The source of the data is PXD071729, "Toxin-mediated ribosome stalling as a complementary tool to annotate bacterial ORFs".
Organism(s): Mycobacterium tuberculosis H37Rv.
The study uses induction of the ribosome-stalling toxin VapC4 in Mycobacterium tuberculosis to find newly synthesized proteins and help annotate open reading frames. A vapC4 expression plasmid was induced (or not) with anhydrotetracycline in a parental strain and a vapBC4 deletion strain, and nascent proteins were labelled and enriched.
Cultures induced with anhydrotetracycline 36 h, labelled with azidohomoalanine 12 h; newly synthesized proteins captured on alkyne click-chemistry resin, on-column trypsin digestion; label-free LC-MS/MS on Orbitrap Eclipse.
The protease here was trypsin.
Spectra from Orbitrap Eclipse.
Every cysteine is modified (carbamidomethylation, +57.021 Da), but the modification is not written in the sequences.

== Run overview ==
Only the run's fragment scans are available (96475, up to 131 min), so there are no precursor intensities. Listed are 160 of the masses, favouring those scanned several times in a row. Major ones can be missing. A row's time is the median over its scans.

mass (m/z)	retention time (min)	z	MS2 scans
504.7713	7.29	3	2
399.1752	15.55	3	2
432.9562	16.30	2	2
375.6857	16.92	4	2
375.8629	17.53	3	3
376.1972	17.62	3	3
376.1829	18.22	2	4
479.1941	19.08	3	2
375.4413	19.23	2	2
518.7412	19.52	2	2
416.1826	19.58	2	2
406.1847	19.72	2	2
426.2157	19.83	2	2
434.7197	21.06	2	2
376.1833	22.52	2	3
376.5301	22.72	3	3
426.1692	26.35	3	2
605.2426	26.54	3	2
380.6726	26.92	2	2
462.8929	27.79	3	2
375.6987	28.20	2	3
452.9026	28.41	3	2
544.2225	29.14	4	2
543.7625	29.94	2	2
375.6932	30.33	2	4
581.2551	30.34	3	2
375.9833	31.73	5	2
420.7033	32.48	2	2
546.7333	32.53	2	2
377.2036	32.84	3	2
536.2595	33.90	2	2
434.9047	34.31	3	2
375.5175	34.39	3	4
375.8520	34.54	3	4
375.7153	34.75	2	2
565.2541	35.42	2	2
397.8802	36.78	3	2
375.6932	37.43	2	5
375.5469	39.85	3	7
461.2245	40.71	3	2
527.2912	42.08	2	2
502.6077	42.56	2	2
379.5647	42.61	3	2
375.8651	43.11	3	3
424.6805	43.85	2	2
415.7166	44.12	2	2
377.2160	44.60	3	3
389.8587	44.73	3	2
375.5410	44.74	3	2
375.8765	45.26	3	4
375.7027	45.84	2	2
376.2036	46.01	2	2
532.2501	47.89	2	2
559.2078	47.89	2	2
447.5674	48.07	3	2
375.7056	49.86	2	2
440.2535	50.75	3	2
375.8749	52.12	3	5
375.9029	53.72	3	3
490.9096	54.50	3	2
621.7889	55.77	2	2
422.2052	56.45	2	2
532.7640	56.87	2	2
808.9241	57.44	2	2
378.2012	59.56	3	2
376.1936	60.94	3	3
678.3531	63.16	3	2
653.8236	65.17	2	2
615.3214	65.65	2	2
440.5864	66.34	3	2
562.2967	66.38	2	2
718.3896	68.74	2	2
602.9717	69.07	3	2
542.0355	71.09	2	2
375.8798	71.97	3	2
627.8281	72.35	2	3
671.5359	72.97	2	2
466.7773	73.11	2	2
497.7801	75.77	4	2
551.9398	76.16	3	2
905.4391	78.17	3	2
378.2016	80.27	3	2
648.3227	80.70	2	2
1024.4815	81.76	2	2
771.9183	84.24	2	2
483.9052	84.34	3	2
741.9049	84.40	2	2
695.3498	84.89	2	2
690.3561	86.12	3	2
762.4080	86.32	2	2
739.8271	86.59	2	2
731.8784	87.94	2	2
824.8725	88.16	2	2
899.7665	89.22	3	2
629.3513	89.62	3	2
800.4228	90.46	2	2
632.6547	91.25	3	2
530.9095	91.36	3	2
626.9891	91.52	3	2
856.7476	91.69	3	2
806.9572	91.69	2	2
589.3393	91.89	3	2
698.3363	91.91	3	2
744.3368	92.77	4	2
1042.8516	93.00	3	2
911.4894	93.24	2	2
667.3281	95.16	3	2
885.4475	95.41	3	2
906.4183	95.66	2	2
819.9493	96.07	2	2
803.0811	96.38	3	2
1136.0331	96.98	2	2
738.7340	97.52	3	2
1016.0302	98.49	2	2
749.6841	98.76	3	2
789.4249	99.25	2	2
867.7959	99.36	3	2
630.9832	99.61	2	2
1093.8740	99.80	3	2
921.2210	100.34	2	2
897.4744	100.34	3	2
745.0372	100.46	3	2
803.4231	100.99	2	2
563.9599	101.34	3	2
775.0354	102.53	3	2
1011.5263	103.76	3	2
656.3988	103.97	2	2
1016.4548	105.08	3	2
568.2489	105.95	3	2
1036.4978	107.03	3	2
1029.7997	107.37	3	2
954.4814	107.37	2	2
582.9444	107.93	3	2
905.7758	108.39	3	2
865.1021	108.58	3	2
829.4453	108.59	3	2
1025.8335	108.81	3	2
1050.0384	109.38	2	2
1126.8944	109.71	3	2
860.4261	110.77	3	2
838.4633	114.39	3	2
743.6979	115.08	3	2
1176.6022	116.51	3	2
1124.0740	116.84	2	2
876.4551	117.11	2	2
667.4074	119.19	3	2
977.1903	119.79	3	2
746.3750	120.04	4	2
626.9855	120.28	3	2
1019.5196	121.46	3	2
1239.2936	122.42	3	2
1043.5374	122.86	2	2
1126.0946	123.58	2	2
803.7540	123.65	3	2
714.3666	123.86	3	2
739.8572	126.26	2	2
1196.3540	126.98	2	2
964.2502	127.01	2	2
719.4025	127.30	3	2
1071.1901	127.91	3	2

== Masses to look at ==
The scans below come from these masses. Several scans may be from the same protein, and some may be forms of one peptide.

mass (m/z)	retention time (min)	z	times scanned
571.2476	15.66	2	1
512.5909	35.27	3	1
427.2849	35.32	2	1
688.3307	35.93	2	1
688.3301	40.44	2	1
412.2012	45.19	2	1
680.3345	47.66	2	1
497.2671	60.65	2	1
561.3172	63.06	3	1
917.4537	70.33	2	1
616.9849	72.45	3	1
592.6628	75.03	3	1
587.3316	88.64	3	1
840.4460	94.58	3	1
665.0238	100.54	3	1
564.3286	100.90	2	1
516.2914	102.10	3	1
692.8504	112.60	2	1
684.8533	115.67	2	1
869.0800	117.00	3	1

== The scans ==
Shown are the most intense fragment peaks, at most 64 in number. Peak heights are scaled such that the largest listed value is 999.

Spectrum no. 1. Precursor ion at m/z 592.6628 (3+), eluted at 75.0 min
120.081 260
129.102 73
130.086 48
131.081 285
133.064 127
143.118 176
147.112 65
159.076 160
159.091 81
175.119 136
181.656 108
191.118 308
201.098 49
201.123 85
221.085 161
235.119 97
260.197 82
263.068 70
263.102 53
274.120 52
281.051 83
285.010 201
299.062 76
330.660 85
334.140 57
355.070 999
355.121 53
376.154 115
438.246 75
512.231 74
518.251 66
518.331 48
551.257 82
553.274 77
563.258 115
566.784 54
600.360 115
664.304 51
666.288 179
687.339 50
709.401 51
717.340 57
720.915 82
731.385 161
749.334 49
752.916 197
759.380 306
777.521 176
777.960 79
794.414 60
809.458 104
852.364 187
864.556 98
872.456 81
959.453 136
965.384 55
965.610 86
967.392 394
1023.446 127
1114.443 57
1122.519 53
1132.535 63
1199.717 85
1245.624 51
Explained peaks:
- 147.112: y1 +K
- 260.197: y2 +L
- 777.521: y7
- 864.556: y8 +S
- 965.610: y9 +T
- 1199.717: y11 +PH
- 600.360: y11^2
- 709.401: y13^2 +AM[+15.9949]
- 752.916: y14^2 +S
- 809.458: y15^2 +L
- 159.076: b2 +SA
- 129.102: y1-18
- 130.086: y1-17
- 720.915: y14-64^2
- 131.081: a2
Peptide candidates:
1. SALSAM[+15.9949]PHTSPPPLILK | near certain

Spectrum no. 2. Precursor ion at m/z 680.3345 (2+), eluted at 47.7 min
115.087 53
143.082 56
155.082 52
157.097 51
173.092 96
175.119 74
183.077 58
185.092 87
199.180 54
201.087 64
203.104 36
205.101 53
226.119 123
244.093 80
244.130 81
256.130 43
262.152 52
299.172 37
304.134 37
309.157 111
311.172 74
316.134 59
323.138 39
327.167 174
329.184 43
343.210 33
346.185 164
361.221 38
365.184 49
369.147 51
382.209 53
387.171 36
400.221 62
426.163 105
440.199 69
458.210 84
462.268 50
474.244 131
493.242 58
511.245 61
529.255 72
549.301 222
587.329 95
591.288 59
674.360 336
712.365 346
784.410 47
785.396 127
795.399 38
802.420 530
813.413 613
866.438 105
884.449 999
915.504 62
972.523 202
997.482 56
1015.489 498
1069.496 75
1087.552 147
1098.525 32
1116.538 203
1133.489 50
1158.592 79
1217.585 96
Explained peaks:
- 175.119: y1 +R
- 262.152: y2 +S
- 361.221: y3 +V
- 462.268: y4 +T
- 549.301: y5 +S
- 712.365: y6 +Y
- 813.413: y7 +T
- 884.449: y8 +A
- 1015.489: y9 +M
- 1116.538: y10 +T
- 1217.585: y11 +T
- 143.082: b2 +AA
- 244.130: b3 +T
- 1098.525: b11
- 343.210: y3-18
- 795.399: y7-18
- 866.438: y8-18
- 997.482: y9-18
- 226.119: b3-18
- 327.167: b4-18
- 458.210: b5-18
- 115.087: a2
- 155.082: int(AT-18)
- 173.092: int(AT)
- 185.092: int(TT-18)
- 203.104: int(TT)
- 304.134: int(TMA)
Peptide candidates:
1. AATTMATYSTVSR | near certain
Likely co-fragmented peptide: EAADGIQSLQGNR [z=2] - b2 201.087, y3 346.185, y4 474.244, y5 587.329, y6 674.360, y7 802.420, y8 915.504, y9 972.523, y10 1087.552, y11 1158.592

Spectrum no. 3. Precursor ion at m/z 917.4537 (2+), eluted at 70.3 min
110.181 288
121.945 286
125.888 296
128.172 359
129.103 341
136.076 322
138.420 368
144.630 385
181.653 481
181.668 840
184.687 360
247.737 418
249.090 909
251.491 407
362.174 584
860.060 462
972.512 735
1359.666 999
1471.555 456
Explained peaks:
- 972.512: y10
- 1359.666: y14
- 249.090: b2 +TM[+15.9949]
- 362.174: b3 +L
Peptide candidates:
1. TM[+15.9949]LLTGDNPESAAAVATR | toss-up

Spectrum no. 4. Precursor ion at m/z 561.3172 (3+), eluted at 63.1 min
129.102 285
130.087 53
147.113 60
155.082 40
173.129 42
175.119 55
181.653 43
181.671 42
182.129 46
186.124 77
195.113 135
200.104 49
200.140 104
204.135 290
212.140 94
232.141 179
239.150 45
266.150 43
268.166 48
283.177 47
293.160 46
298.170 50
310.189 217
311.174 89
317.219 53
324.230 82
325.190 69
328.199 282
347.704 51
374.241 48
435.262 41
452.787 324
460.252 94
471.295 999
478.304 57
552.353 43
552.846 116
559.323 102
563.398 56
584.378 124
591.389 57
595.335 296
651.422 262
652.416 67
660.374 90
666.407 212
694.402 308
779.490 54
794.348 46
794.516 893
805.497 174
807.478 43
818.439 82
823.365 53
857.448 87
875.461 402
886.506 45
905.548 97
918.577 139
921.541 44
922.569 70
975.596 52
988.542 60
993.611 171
Explained peaks:
- 175.119: y1 +R
- 232.141: y2 +G
- 460.252: y4 +LD
- 559.323: y5 +V
- 660.374: y6 +T
- 818.439: y8 +GT
- 875.461: y9 +G
- 988.542: y10 +I
- 595.335: b6
- 298.170: b6^2
- 694.402: b7 +V
- 347.704: b7^2
- 807.478: b8 +I
- 921.541: b10 +GG
- 857.448: y9-18
- 239.150: b2-17
- 666.407: a7
- 779.490: a8
Peptide candidates:
1. VRPGGQVIGGTTVLDGR | near certain
Likely co-fragmented peptide: KAQPLLPGIGK [z=2] - y1 147.113, b2 200.140, y2 204.135, y3 317.219, b3 328.199, y4 374.241, y5 471.295, y6 584.378, b6 651.422, y8 794.516, b8 805.497, b9 918.577, y9 922.569, b10 975.596, y10 993.611

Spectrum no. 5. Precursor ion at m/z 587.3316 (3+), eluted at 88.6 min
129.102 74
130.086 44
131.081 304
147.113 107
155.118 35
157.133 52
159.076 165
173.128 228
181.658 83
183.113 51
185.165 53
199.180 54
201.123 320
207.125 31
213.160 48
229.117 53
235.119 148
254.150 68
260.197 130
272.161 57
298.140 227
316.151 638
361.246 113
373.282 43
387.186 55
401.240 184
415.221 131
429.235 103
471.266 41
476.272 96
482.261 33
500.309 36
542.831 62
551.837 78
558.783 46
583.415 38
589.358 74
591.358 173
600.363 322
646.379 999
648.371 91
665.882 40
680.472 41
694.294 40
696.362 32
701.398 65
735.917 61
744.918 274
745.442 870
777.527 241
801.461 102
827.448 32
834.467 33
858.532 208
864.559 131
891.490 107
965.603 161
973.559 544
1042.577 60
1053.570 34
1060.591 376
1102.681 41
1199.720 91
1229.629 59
Against scan 1, the neutral mass is about 15.99 Da lighter. The peaks in common include that scan's b2, y1, y2, y7, y8, y9, y11 and y11^2. Shifted by that mass, divided by the ion's charge: scan 1's y13^2 to 701.398, y14^2 to 744.918, y15^2 to 801.461.
Explained peaks:
- 147.113: y1 +K
- 260.197: y2 +L
- 373.282: y3 +I
- 583.415: y5 +PL
- 680.472: y6 +P
- 777.527: y7 +P
- 864.559: y8 +S
- 965.603: y9 +T
- 551.837: y10^2 +H
- 1199.720: y11 +P
- 600.363: y11^2
- 665.882: y12^2 +M
- 701.398: y13^2 +A
- 744.918: y14^2 +S
- 801.461: y15^2 +L
- 159.076: b2 +SA
- 272.161: b3 +L
- 129.102: y1-18
- 130.086: y1-17
- 542.831: y10-18^2
- 591.358: y11-18^2
- 735.917: y14-18^2
- 254.150: b3-18
- 131.081: a2
Peptide candidates:
1. SALSAMPHTSPPPLILK | near certain
Likely co-fragmented peptide: LSDLVGLDTLK [z=2] - b2 201.123, b3 316.151, y3 361.246, b4 429.235, y4 476.272, y5 589.358, y6 646.379, y7 745.442, y8 858.532, y9 973.559, y10 1060.591

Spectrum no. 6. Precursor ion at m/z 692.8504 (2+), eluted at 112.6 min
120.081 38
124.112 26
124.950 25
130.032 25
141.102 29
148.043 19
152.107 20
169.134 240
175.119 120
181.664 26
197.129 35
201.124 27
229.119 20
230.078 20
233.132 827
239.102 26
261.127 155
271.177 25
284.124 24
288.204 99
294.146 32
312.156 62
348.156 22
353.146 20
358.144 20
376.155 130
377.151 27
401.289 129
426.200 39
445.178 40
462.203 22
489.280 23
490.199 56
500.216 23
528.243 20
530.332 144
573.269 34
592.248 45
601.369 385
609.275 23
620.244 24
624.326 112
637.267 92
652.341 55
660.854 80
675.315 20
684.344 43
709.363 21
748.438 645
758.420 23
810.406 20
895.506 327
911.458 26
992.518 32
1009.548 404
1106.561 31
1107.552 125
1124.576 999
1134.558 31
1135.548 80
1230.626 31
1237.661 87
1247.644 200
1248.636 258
Explained peaks:
- 175.119: y1 +R
- 288.204: y2 +L
- 401.289: y3 +I
- 530.332: y4 +E
- 601.369: y5 +A
- 748.438: y6 +F
- 895.506: y7 +F
- 1009.548: y8 +N
- 1124.576: y9 +D
- 1237.661: y10 +I
- 261.127: b2 +M[+15.9949]I
- 376.155: b3 +D
- 490.199: b4 +N
- 637.267: b5 +F
- 271.177: y2-17
- 992.518: y8-17
- 1106.561: y9-18
- 1107.552: y9-17
- 197.129: b2-64
- 312.156: b3-64
- 358.144: b3-18
- 426.200: b4-64
- 573.269: b5-64
- 620.244: b5-17
- 233.132: a2
- 348.156: a3
- 462.203: a4
- 609.275: a5
- 660.854: precursor-64^2
- 684.344: precursor-17^2
- 201.124: int(ID-28)
- 229.119: int(ID)
- 230.078: int(DN)
- 120.081: immonium F
Peptide candidates:
1. M[+15.9949]IDNFFAEILR | near certain

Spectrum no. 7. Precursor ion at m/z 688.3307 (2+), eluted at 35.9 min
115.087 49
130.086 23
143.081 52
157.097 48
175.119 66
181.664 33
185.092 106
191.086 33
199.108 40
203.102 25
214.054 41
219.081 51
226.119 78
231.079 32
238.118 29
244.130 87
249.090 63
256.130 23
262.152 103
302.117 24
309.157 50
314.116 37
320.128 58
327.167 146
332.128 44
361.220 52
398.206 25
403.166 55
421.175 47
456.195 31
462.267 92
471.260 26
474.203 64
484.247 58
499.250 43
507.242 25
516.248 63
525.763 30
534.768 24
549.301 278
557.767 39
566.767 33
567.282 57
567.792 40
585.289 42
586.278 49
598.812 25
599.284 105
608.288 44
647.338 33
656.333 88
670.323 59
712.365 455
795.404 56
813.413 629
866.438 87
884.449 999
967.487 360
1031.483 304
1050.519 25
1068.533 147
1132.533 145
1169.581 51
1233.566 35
Against scan 2, the neutral mass is about 15.99 Da heavier. The peaks in common include that scan's y1, y2, y3, y4, y5, y6, y7 and y8. Moved by the same mass: scan 2's y9 to 1031.483, y10 to 1132.533.
Explained peaks:
- 175.119: y1 +R
- 262.152: y2 +S
- 361.220: y3 +V
- 462.267: y4 +T
- 549.301: y5 +S
- 712.365: y6 +Y
- 813.413: y7 +T
- 884.449: y8 +A
- 1031.483: y9 +M[+15.9949]
- 516.248: y9^2
- 1132.533: y10 +T
- 566.767: y10^2
- 143.081: b2 +AA
- 244.130: b3 +T
- 795.404: y7-18
- 398.206: y7-18^2
- 866.438: y8-18
- 967.487: y9-64
- 484.247: y9-64^2
- 507.242: y9-18^2
- 1068.533: y10-64
- 534.768: y10-64^2
- 557.767: y10-18^2
- 1169.581: y11-64
- 608.288: y11-18^2
- 226.119: b3-18
- 327.167: b4-18
- 474.203: b5-18
- 499.250: b6-64
- 1050.519: b11-64
- 115.087: a2
- 656.333: precursor-64^2
- 185.092: int(TT-18)
- 191.086: int(M[+15.9949]A-28)
- 203.102: int(TT)
- 219.081: int(M[+15.9949]A)
- 231.079: int(TM[+15.9949]-18)
- 249.090: int(TM[+15.9949])
- 302.117: int(TM[+15.9949]A-18)
- 320.128: int(TM[+15.9949]A)
- 421.175: int(ATTM[+15.9949])
Peptide candidates:
1. AATTM[+15.9949]ATYSTVSR | near certain

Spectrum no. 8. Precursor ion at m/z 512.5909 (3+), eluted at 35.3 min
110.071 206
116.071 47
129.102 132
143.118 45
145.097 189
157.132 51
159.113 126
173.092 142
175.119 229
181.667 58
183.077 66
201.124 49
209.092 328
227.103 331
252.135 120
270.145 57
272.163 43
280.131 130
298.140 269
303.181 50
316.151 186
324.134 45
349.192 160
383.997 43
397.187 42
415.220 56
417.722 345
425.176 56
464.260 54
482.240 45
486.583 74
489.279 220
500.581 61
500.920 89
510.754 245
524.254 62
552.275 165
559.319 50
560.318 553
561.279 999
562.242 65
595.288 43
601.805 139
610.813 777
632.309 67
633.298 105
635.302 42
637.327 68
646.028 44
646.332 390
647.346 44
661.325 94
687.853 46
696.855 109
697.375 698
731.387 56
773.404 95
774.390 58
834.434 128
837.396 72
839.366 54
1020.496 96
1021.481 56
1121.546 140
Explained peaks:
- 175.119: y1 +R
- 303.181: y2 +Q
- 489.279: y4 +SV
- 560.318: y5 +A
- 697.375: y6 +H
- 349.192: y6^2
- 834.434: y7 +H
- 417.722: y7^2
- 482.240: y8^2 +E
- 1020.496: y9 +G
- 510.754: y9^2
- 1121.546: y10 +T
- 561.279: y10^2
- 610.813: y11^2 +V
- 646.332: y12^2 +A
- 696.855: y13^2 +T
- 316.151: b3 +[+42.0106]-TTA
- 415.220: b4 +V
- 524.254: b10^2
- 552.275: y10-18^2
- 601.805: y11-18^2
- 637.327: y12-18^2
- 687.853: y13-18^2
- 227.103: b2-18
- 298.140: b3-18
- 116.071: a1
- 145.097: int(TA-28)
- 173.092: int(TA)
- 201.124: int(VT)
- 272.163: int(TAV)
- 324.134: int(GEH)
- 110.071: immonium H
Peptide candidates:
1. [+42.0106]-TTAVTGEHHASVQR | near certain

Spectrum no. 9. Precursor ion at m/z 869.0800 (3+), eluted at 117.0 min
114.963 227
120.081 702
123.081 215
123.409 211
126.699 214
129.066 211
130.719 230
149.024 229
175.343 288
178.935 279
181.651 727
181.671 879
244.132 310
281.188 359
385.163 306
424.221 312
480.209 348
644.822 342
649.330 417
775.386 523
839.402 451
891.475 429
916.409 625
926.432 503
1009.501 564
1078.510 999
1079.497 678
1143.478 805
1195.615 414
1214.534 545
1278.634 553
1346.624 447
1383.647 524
Explained peaks: none made
Peptide candidates: unidentified

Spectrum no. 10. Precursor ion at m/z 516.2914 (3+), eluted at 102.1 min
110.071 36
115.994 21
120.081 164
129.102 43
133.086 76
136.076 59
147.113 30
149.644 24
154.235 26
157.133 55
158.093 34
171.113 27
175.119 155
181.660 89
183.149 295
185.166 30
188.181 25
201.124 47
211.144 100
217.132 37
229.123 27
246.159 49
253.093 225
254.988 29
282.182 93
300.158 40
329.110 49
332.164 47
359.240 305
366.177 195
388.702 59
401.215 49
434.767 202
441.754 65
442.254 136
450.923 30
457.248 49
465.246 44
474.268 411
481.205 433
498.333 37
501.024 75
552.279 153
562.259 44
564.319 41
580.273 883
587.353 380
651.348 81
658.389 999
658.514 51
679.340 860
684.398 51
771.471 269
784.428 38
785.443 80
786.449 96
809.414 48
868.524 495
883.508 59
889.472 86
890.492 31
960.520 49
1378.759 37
Explained peaks:
- 175.119: y1 +R
- 246.159: y2 +A
- 359.240: y3 +L
- 474.268: y4 +D
- 587.353: y5 +L
- 658.389: y6 +A
- 771.471: y7 +L
- 868.524: y8 +P
- 434.767: y8^2
- 253.093: b2 +DH
- 366.177: b3 +L
- 481.205: b4 +D
- 580.273: b5 +V
- 679.340: b6 +V
- 388.702: b7^2 +P
- 889.472: b8 +L
- 960.520: b9 +A
- 158.093: y1-17
- 229.123: y4-17^2
- 562.259: b5-18
- 552.279: a5
- 651.348: a6
- 183.149: int(PL-28)
- 211.144: int(PL)
- 282.182: int(PLA)
- 300.158: int(ALD)
- 465.246: int(HLDV)
- 110.071: immonium H
Peptide candidates:
1. DHLDVVPLALDLAR | near certain

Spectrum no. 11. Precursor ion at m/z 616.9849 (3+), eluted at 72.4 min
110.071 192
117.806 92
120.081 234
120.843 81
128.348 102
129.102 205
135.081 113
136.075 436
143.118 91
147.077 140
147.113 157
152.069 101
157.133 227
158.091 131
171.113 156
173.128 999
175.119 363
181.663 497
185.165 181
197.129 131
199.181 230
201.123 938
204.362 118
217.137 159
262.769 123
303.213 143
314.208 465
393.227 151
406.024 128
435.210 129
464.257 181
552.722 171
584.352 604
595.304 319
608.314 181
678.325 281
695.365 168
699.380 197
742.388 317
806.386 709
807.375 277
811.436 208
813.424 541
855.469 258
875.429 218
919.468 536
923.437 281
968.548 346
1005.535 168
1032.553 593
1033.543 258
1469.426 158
Explained peaks:
- 175.119: y1 +R
- 584.352: y6
- 699.380: y7 +D
- 813.424: y8 +N
- 393.227: b4
- 464.257: b5 +A
- 595.304: b6 +M
- 923.437: b10
- 158.091: y1-17
- 110.071: immonium H
Peptide candidates:
1. GHVVAMVGDGINDGPALAR | very likely
Likely co-fragmented peptide: TVLIQEM[+15.9949]INR [z=2] - b2 201.123, b3 314.208, y5 678.325, y6 806.386, y7 919.468, y8 1032.553

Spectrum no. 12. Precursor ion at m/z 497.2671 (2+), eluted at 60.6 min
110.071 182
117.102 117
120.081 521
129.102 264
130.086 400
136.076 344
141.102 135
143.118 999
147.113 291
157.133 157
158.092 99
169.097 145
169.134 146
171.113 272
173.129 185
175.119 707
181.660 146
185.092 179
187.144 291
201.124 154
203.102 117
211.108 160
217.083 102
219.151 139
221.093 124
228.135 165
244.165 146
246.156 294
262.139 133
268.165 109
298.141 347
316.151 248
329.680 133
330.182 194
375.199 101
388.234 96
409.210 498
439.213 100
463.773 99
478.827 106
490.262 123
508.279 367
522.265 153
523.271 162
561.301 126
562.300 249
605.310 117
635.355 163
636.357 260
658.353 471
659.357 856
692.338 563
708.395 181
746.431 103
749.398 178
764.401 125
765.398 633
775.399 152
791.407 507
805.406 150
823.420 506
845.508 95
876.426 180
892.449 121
Explained peaks:
- 147.113: y1 +K
- 262.139: y2 +D
- 409.210: y3 +F
- 508.279: y4 +V
- 708.395: y6 +TV
- 823.420: y7 +D
- 171.113: b2 +AV
- 129.102: y1-18
- 130.086: y1-17
- 490.262: y4-18
- 805.406: y7-18
- 143.118: a2
- 298.141: int(VDT-18)
- 316.151: int(VDT)
- 120.081: immonium F
Peptide candidates:
1. AVDTVVFDK | near certain

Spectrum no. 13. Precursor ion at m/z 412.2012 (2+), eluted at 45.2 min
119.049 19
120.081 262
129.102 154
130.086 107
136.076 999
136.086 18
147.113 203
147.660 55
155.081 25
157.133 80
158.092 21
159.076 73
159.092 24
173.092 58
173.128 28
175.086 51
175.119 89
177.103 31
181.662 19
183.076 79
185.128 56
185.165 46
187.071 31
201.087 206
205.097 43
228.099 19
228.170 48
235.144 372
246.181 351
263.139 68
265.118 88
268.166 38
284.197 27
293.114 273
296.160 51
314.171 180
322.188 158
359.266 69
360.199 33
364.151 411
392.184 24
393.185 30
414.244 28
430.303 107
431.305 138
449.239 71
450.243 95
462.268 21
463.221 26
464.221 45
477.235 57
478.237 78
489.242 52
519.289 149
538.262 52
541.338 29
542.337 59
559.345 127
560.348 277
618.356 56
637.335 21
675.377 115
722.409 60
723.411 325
Explained peaks:
- 175.119: y1 +R
- 322.188: y2 +F
- 538.262: y4 +TD
- 637.335: y5 +V
- 187.071: b2 +DA
- 158.092: y1-17
- 159.076: a2
- 120.081: immonium F
Peptide candidates:
1. DAVTDFR | very likely
Likely co-fragmented peptide: VYEAIVK [z=2] - y1 147.113, y2 246.181, b2 263.139, y3 359.266, b3 392.184, y4 430.303, b4 463.221, y5 559.345, y6 722.409

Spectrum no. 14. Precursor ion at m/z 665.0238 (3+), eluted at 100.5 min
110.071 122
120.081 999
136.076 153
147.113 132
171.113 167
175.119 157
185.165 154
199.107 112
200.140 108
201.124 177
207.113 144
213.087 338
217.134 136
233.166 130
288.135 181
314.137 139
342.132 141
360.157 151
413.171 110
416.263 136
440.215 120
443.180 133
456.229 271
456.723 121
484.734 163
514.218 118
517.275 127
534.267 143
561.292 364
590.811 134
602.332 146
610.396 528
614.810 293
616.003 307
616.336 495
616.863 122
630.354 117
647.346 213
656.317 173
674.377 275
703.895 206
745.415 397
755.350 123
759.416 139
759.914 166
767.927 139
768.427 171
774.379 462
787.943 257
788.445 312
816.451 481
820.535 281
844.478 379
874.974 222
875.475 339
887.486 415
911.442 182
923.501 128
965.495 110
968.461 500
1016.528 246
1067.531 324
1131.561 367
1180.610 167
Explained peaks:
- 175.119: y1 +R
- 416.263: y3 +QL
- 602.332: y5 +AD
- 774.379: y7 +GD
- 911.442: y8 +H
- 968.461: y9 +G
- 484.734: y9^2
- 1067.531: y10 +V
- 534.267: y10^2
- 1180.610: y11 +I
- 590.811: y11^2
- 647.346: y12^2 +L
- 703.895: y13^2 +L
- 767.927: y14^2 +Q
- 874.974: y16^2 +DV
- 923.501: y17^2 +P
- 616.003: y17^3
- 360.157: b3 +FPD
- 759.416: y14-17^2
- 630.354: b12-17^2
- 217.134: a2
- 440.215: int(PDVQ)
- 110.071: immonium H
- 120.081: immonium F
- 616.336: y17^3 13C
- 759.914: y14-17^2 13C
- 768.427: y14^2 13C
- 875.475: y16^2 13C
Peptide candidates:
1. FPDVQLLIVGHGDADQLR | near certain

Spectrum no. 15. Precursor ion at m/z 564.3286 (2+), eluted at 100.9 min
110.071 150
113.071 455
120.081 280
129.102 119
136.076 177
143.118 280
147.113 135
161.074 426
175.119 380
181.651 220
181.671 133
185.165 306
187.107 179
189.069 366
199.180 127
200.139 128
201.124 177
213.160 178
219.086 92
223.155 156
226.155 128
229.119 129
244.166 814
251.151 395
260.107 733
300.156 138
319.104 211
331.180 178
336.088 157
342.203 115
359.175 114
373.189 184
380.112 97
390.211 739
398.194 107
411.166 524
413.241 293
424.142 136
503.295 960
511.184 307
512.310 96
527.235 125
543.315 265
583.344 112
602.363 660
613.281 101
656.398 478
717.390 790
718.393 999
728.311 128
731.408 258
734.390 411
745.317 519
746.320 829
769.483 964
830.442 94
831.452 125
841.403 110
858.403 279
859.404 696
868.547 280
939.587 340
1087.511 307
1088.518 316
Explained peaks:
- 147.113: y1 +K
- 244.166: y2 +P
- 543.315: y5 +DAL
- 656.398: y6 +L
- 769.483: y7 +L
- 868.547: y8 +V
- 939.587: y9 +A
- 189.069: b2 +GM
- 260.107: b3 +A
- 359.175: b4 +V
- 129.102: y1-18
- 226.155: y2-18
- 161.074: a2
- 331.180: a4
- 300.156: int(LDA)
- 342.203: int(LLD)
- 413.241: int(LLDA)
Peptide candidates:
1. GMAVLLDALPK | near certain
Likely co-fragmented peptide: HLYDTDLLDVLSQR [z=3] - y1 175.119, b2 251.151, y3 390.211, y4 503.295, y5 602.363, y6 717.390, b6 745.317, b7 858.403

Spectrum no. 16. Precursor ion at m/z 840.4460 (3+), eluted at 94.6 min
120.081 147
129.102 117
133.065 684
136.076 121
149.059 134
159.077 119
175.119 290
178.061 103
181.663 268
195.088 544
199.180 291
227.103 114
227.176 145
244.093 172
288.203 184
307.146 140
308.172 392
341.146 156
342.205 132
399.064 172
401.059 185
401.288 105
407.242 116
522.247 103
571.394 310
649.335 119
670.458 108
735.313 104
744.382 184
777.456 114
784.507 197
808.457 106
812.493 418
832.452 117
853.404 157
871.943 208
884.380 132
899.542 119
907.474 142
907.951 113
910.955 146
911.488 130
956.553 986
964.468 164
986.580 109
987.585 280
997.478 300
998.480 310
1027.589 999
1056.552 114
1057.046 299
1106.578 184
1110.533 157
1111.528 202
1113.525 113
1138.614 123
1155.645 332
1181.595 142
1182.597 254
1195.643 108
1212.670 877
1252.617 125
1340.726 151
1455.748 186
Explained peaks:
- 175.119: y1 +R
- 997.478: y9
- 1181.595: y11 +AL
- 1252.617: y12 +A
- 1056.552: y21^2
- 195.088: b2 +GH
- 308.172: b3 +L
- 407.242: b4 +V
- 777.456: b8
- 1106.578: b22-18^2
- 120.081: immonium F
- 136.076: immonium Y
- 998.480: y9 13C
- 1057.046: y21^2 13C
- 1182.597: y11 13C
Peptide candidates:
1. GHLVSVLAPASPHAALPDYFVSGGR via the M+1 peak | very likely

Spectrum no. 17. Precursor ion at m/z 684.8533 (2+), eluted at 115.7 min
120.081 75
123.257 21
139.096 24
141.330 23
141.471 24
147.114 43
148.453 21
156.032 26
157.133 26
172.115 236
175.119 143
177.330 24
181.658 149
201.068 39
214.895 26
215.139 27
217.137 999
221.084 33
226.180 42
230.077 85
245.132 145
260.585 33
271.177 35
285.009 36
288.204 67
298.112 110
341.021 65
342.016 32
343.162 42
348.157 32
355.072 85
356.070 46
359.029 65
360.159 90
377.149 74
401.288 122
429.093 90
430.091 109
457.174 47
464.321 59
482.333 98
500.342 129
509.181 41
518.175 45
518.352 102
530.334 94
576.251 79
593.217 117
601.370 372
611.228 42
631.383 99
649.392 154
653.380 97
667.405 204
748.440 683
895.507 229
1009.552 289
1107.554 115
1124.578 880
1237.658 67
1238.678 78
Relative to scan 6, this peptide measures about 15.99 Da lighter. Shared peaks include scan 6's y3, y4, y5, y6, y7, y8, y9 and y10. Moved by the same mass: that scan's b2 to 245.132, b3 to 360.159.
Explained peaks:
- 175.119: y1 +R
- 288.204: y2 +L
- 401.288: y3 +I
- 530.334: y4 +E
- 601.370: y5 +A
- 748.440: y6 +F
- 895.507: y7 +F
- 1009.552: y8 +N
- 1124.578: y9 +D
- 1237.658: y10 +I
- 245.132: b2 +MI
- 360.159: b3 +D
- 271.177: y2-17
- 1107.554: y9-17
- 457.174: b4-17
- 217.137: a2
- 230.077: int(DN)
- 343.162: int(IDN)
- 348.157: int(FAE)
- 377.149: int(DNF)
- 120.081: immonium F
Peptide candidates:
1. MIDNFFAEILR | near certain

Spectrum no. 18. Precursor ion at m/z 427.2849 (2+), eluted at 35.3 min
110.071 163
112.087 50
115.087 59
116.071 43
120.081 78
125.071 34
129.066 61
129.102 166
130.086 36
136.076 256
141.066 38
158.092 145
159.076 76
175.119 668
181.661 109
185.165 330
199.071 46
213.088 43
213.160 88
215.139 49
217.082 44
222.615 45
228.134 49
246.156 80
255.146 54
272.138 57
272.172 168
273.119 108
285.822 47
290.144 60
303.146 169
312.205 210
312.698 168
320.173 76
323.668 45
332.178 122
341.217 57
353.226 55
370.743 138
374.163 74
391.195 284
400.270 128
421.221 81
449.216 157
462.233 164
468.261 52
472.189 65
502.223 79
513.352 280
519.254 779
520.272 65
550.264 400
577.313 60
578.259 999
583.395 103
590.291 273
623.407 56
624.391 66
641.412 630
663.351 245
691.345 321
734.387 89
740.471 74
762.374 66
Explained peaks:
- 175.119: y1 +R
- 246.156: y2 +A
- 641.412: y6
- 370.743: y7^2 +V
- 213.160: b2 +LV
- 158.092: y1-17
- 312.698: y6-17^2
- 185.165: a2
- 112.087: immonium R-17
Peptide candidates:
1. LVKIGPAR | very likely
Likely co-fragmented peptide: YREELAGATDR [z=3] - y2 290.144, b2 320.173, y3 391.195, b3 449.216, y4 462.233, y5 519.254, b4 578.259, y6 590.291, b5 691.345, b6 762.374

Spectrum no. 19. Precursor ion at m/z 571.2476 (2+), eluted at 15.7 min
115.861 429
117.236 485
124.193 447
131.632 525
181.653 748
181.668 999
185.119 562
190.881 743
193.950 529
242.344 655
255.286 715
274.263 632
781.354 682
Explained peaks:
- 781.354: y7
Peptide candidates:
1. SASDPDADHAR | toss-up

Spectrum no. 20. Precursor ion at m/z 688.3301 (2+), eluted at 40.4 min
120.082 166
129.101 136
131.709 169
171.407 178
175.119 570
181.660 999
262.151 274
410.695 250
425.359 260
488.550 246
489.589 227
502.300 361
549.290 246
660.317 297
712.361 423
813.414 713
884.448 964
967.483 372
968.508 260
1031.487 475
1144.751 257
The same precursor as scan 7, but 5 min later. Recurring here: scan 7's y1, y2, y5, y6, y7, y8 and y9.
Explained peaks:
- 175.119: y1 +R
- 262.151: y2 +S
- 549.290: y5 +STV
- 712.361: y6 +Y
- 813.414: y7 +T
- 884.448: y8 +A
- 1031.487: y9 +M[+15.9949]
- 967.483: y9-64
Peptide candidates:
1. AATTM[+15.9949]ATYSTVSR | near certain

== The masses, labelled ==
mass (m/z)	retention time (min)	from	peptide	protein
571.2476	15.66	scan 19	SASDPDADHAR (uncertain)	ctpA, if the peptide is right
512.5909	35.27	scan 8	[+42.0106]-TTAVTGEHHASVQR	ctpA
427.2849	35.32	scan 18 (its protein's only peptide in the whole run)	LVKIGPAR	Uncharacterized protein (A0A916LAZ5) (rests on one peptide)
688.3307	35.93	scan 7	AATTM[+15.9949]ATYSTVSR	PPE20
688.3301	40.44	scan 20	AATTM[+15.9949]ATYSTVSR	PPE20
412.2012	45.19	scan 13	DAVTDFR	ctpA
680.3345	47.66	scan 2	AATTMATYSTVSR	PPE20
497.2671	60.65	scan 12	AVDTVVFDK	ctpA
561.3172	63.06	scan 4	VRPGGQVIGGTTVLDGR	ctpA
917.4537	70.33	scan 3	TM[+15.9949]LLTGDNPESAAAVATR (uncertain)	ctpA, if the peptide is right
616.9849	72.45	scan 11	GHVVAMVGDGINDGPALAR	ctpA
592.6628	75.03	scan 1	SALSAM[+15.9949]PHTSPPPLILK	PPE20
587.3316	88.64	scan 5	SALSAMPHTSPPPLILK	PPE20
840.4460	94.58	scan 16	GHLVSVLAPASPHAALPDYFVSGGR via the M+1 peak	pimA
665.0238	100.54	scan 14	FPDVQLLIVGHGDADQLR	pimA
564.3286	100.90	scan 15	GMAVLLDALPK	pimA
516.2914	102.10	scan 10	DHLDVVPLALDLAR	ctpA
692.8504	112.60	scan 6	M[+15.9949]IDNFFAEILR	PPE20
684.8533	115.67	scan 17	MIDNFFAEILR	PPE20
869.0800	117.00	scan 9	unknown	-

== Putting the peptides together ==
- Scans 1, 2, 5, 6, 7, 17 and 20: 3 peptides of Uncharacterized PPE family protein PPE20 (PPE20, P9WI23). These scans cover residues 149-178 and 208-218 of its 539 residues.
- Scans 4, 8, 10, 11, 12 and 13: 6 peptides of Copper-exporting P-type ATPase (ctpA, P9WPU1). These scans cover residues 2-15, 304-320, 436-444, 496-502, 629-647 and 672-685 of its 761 residues. Scans 3 and 19 may belong here too.
- Scans 14, 15 and 16: 3 peptides of Phosphatidyl-myo-inositol mannosyltransferase (pimA, P9WMZ5). These scans cover residues 32-56, 203-213 and 218-235 of its 378 residues.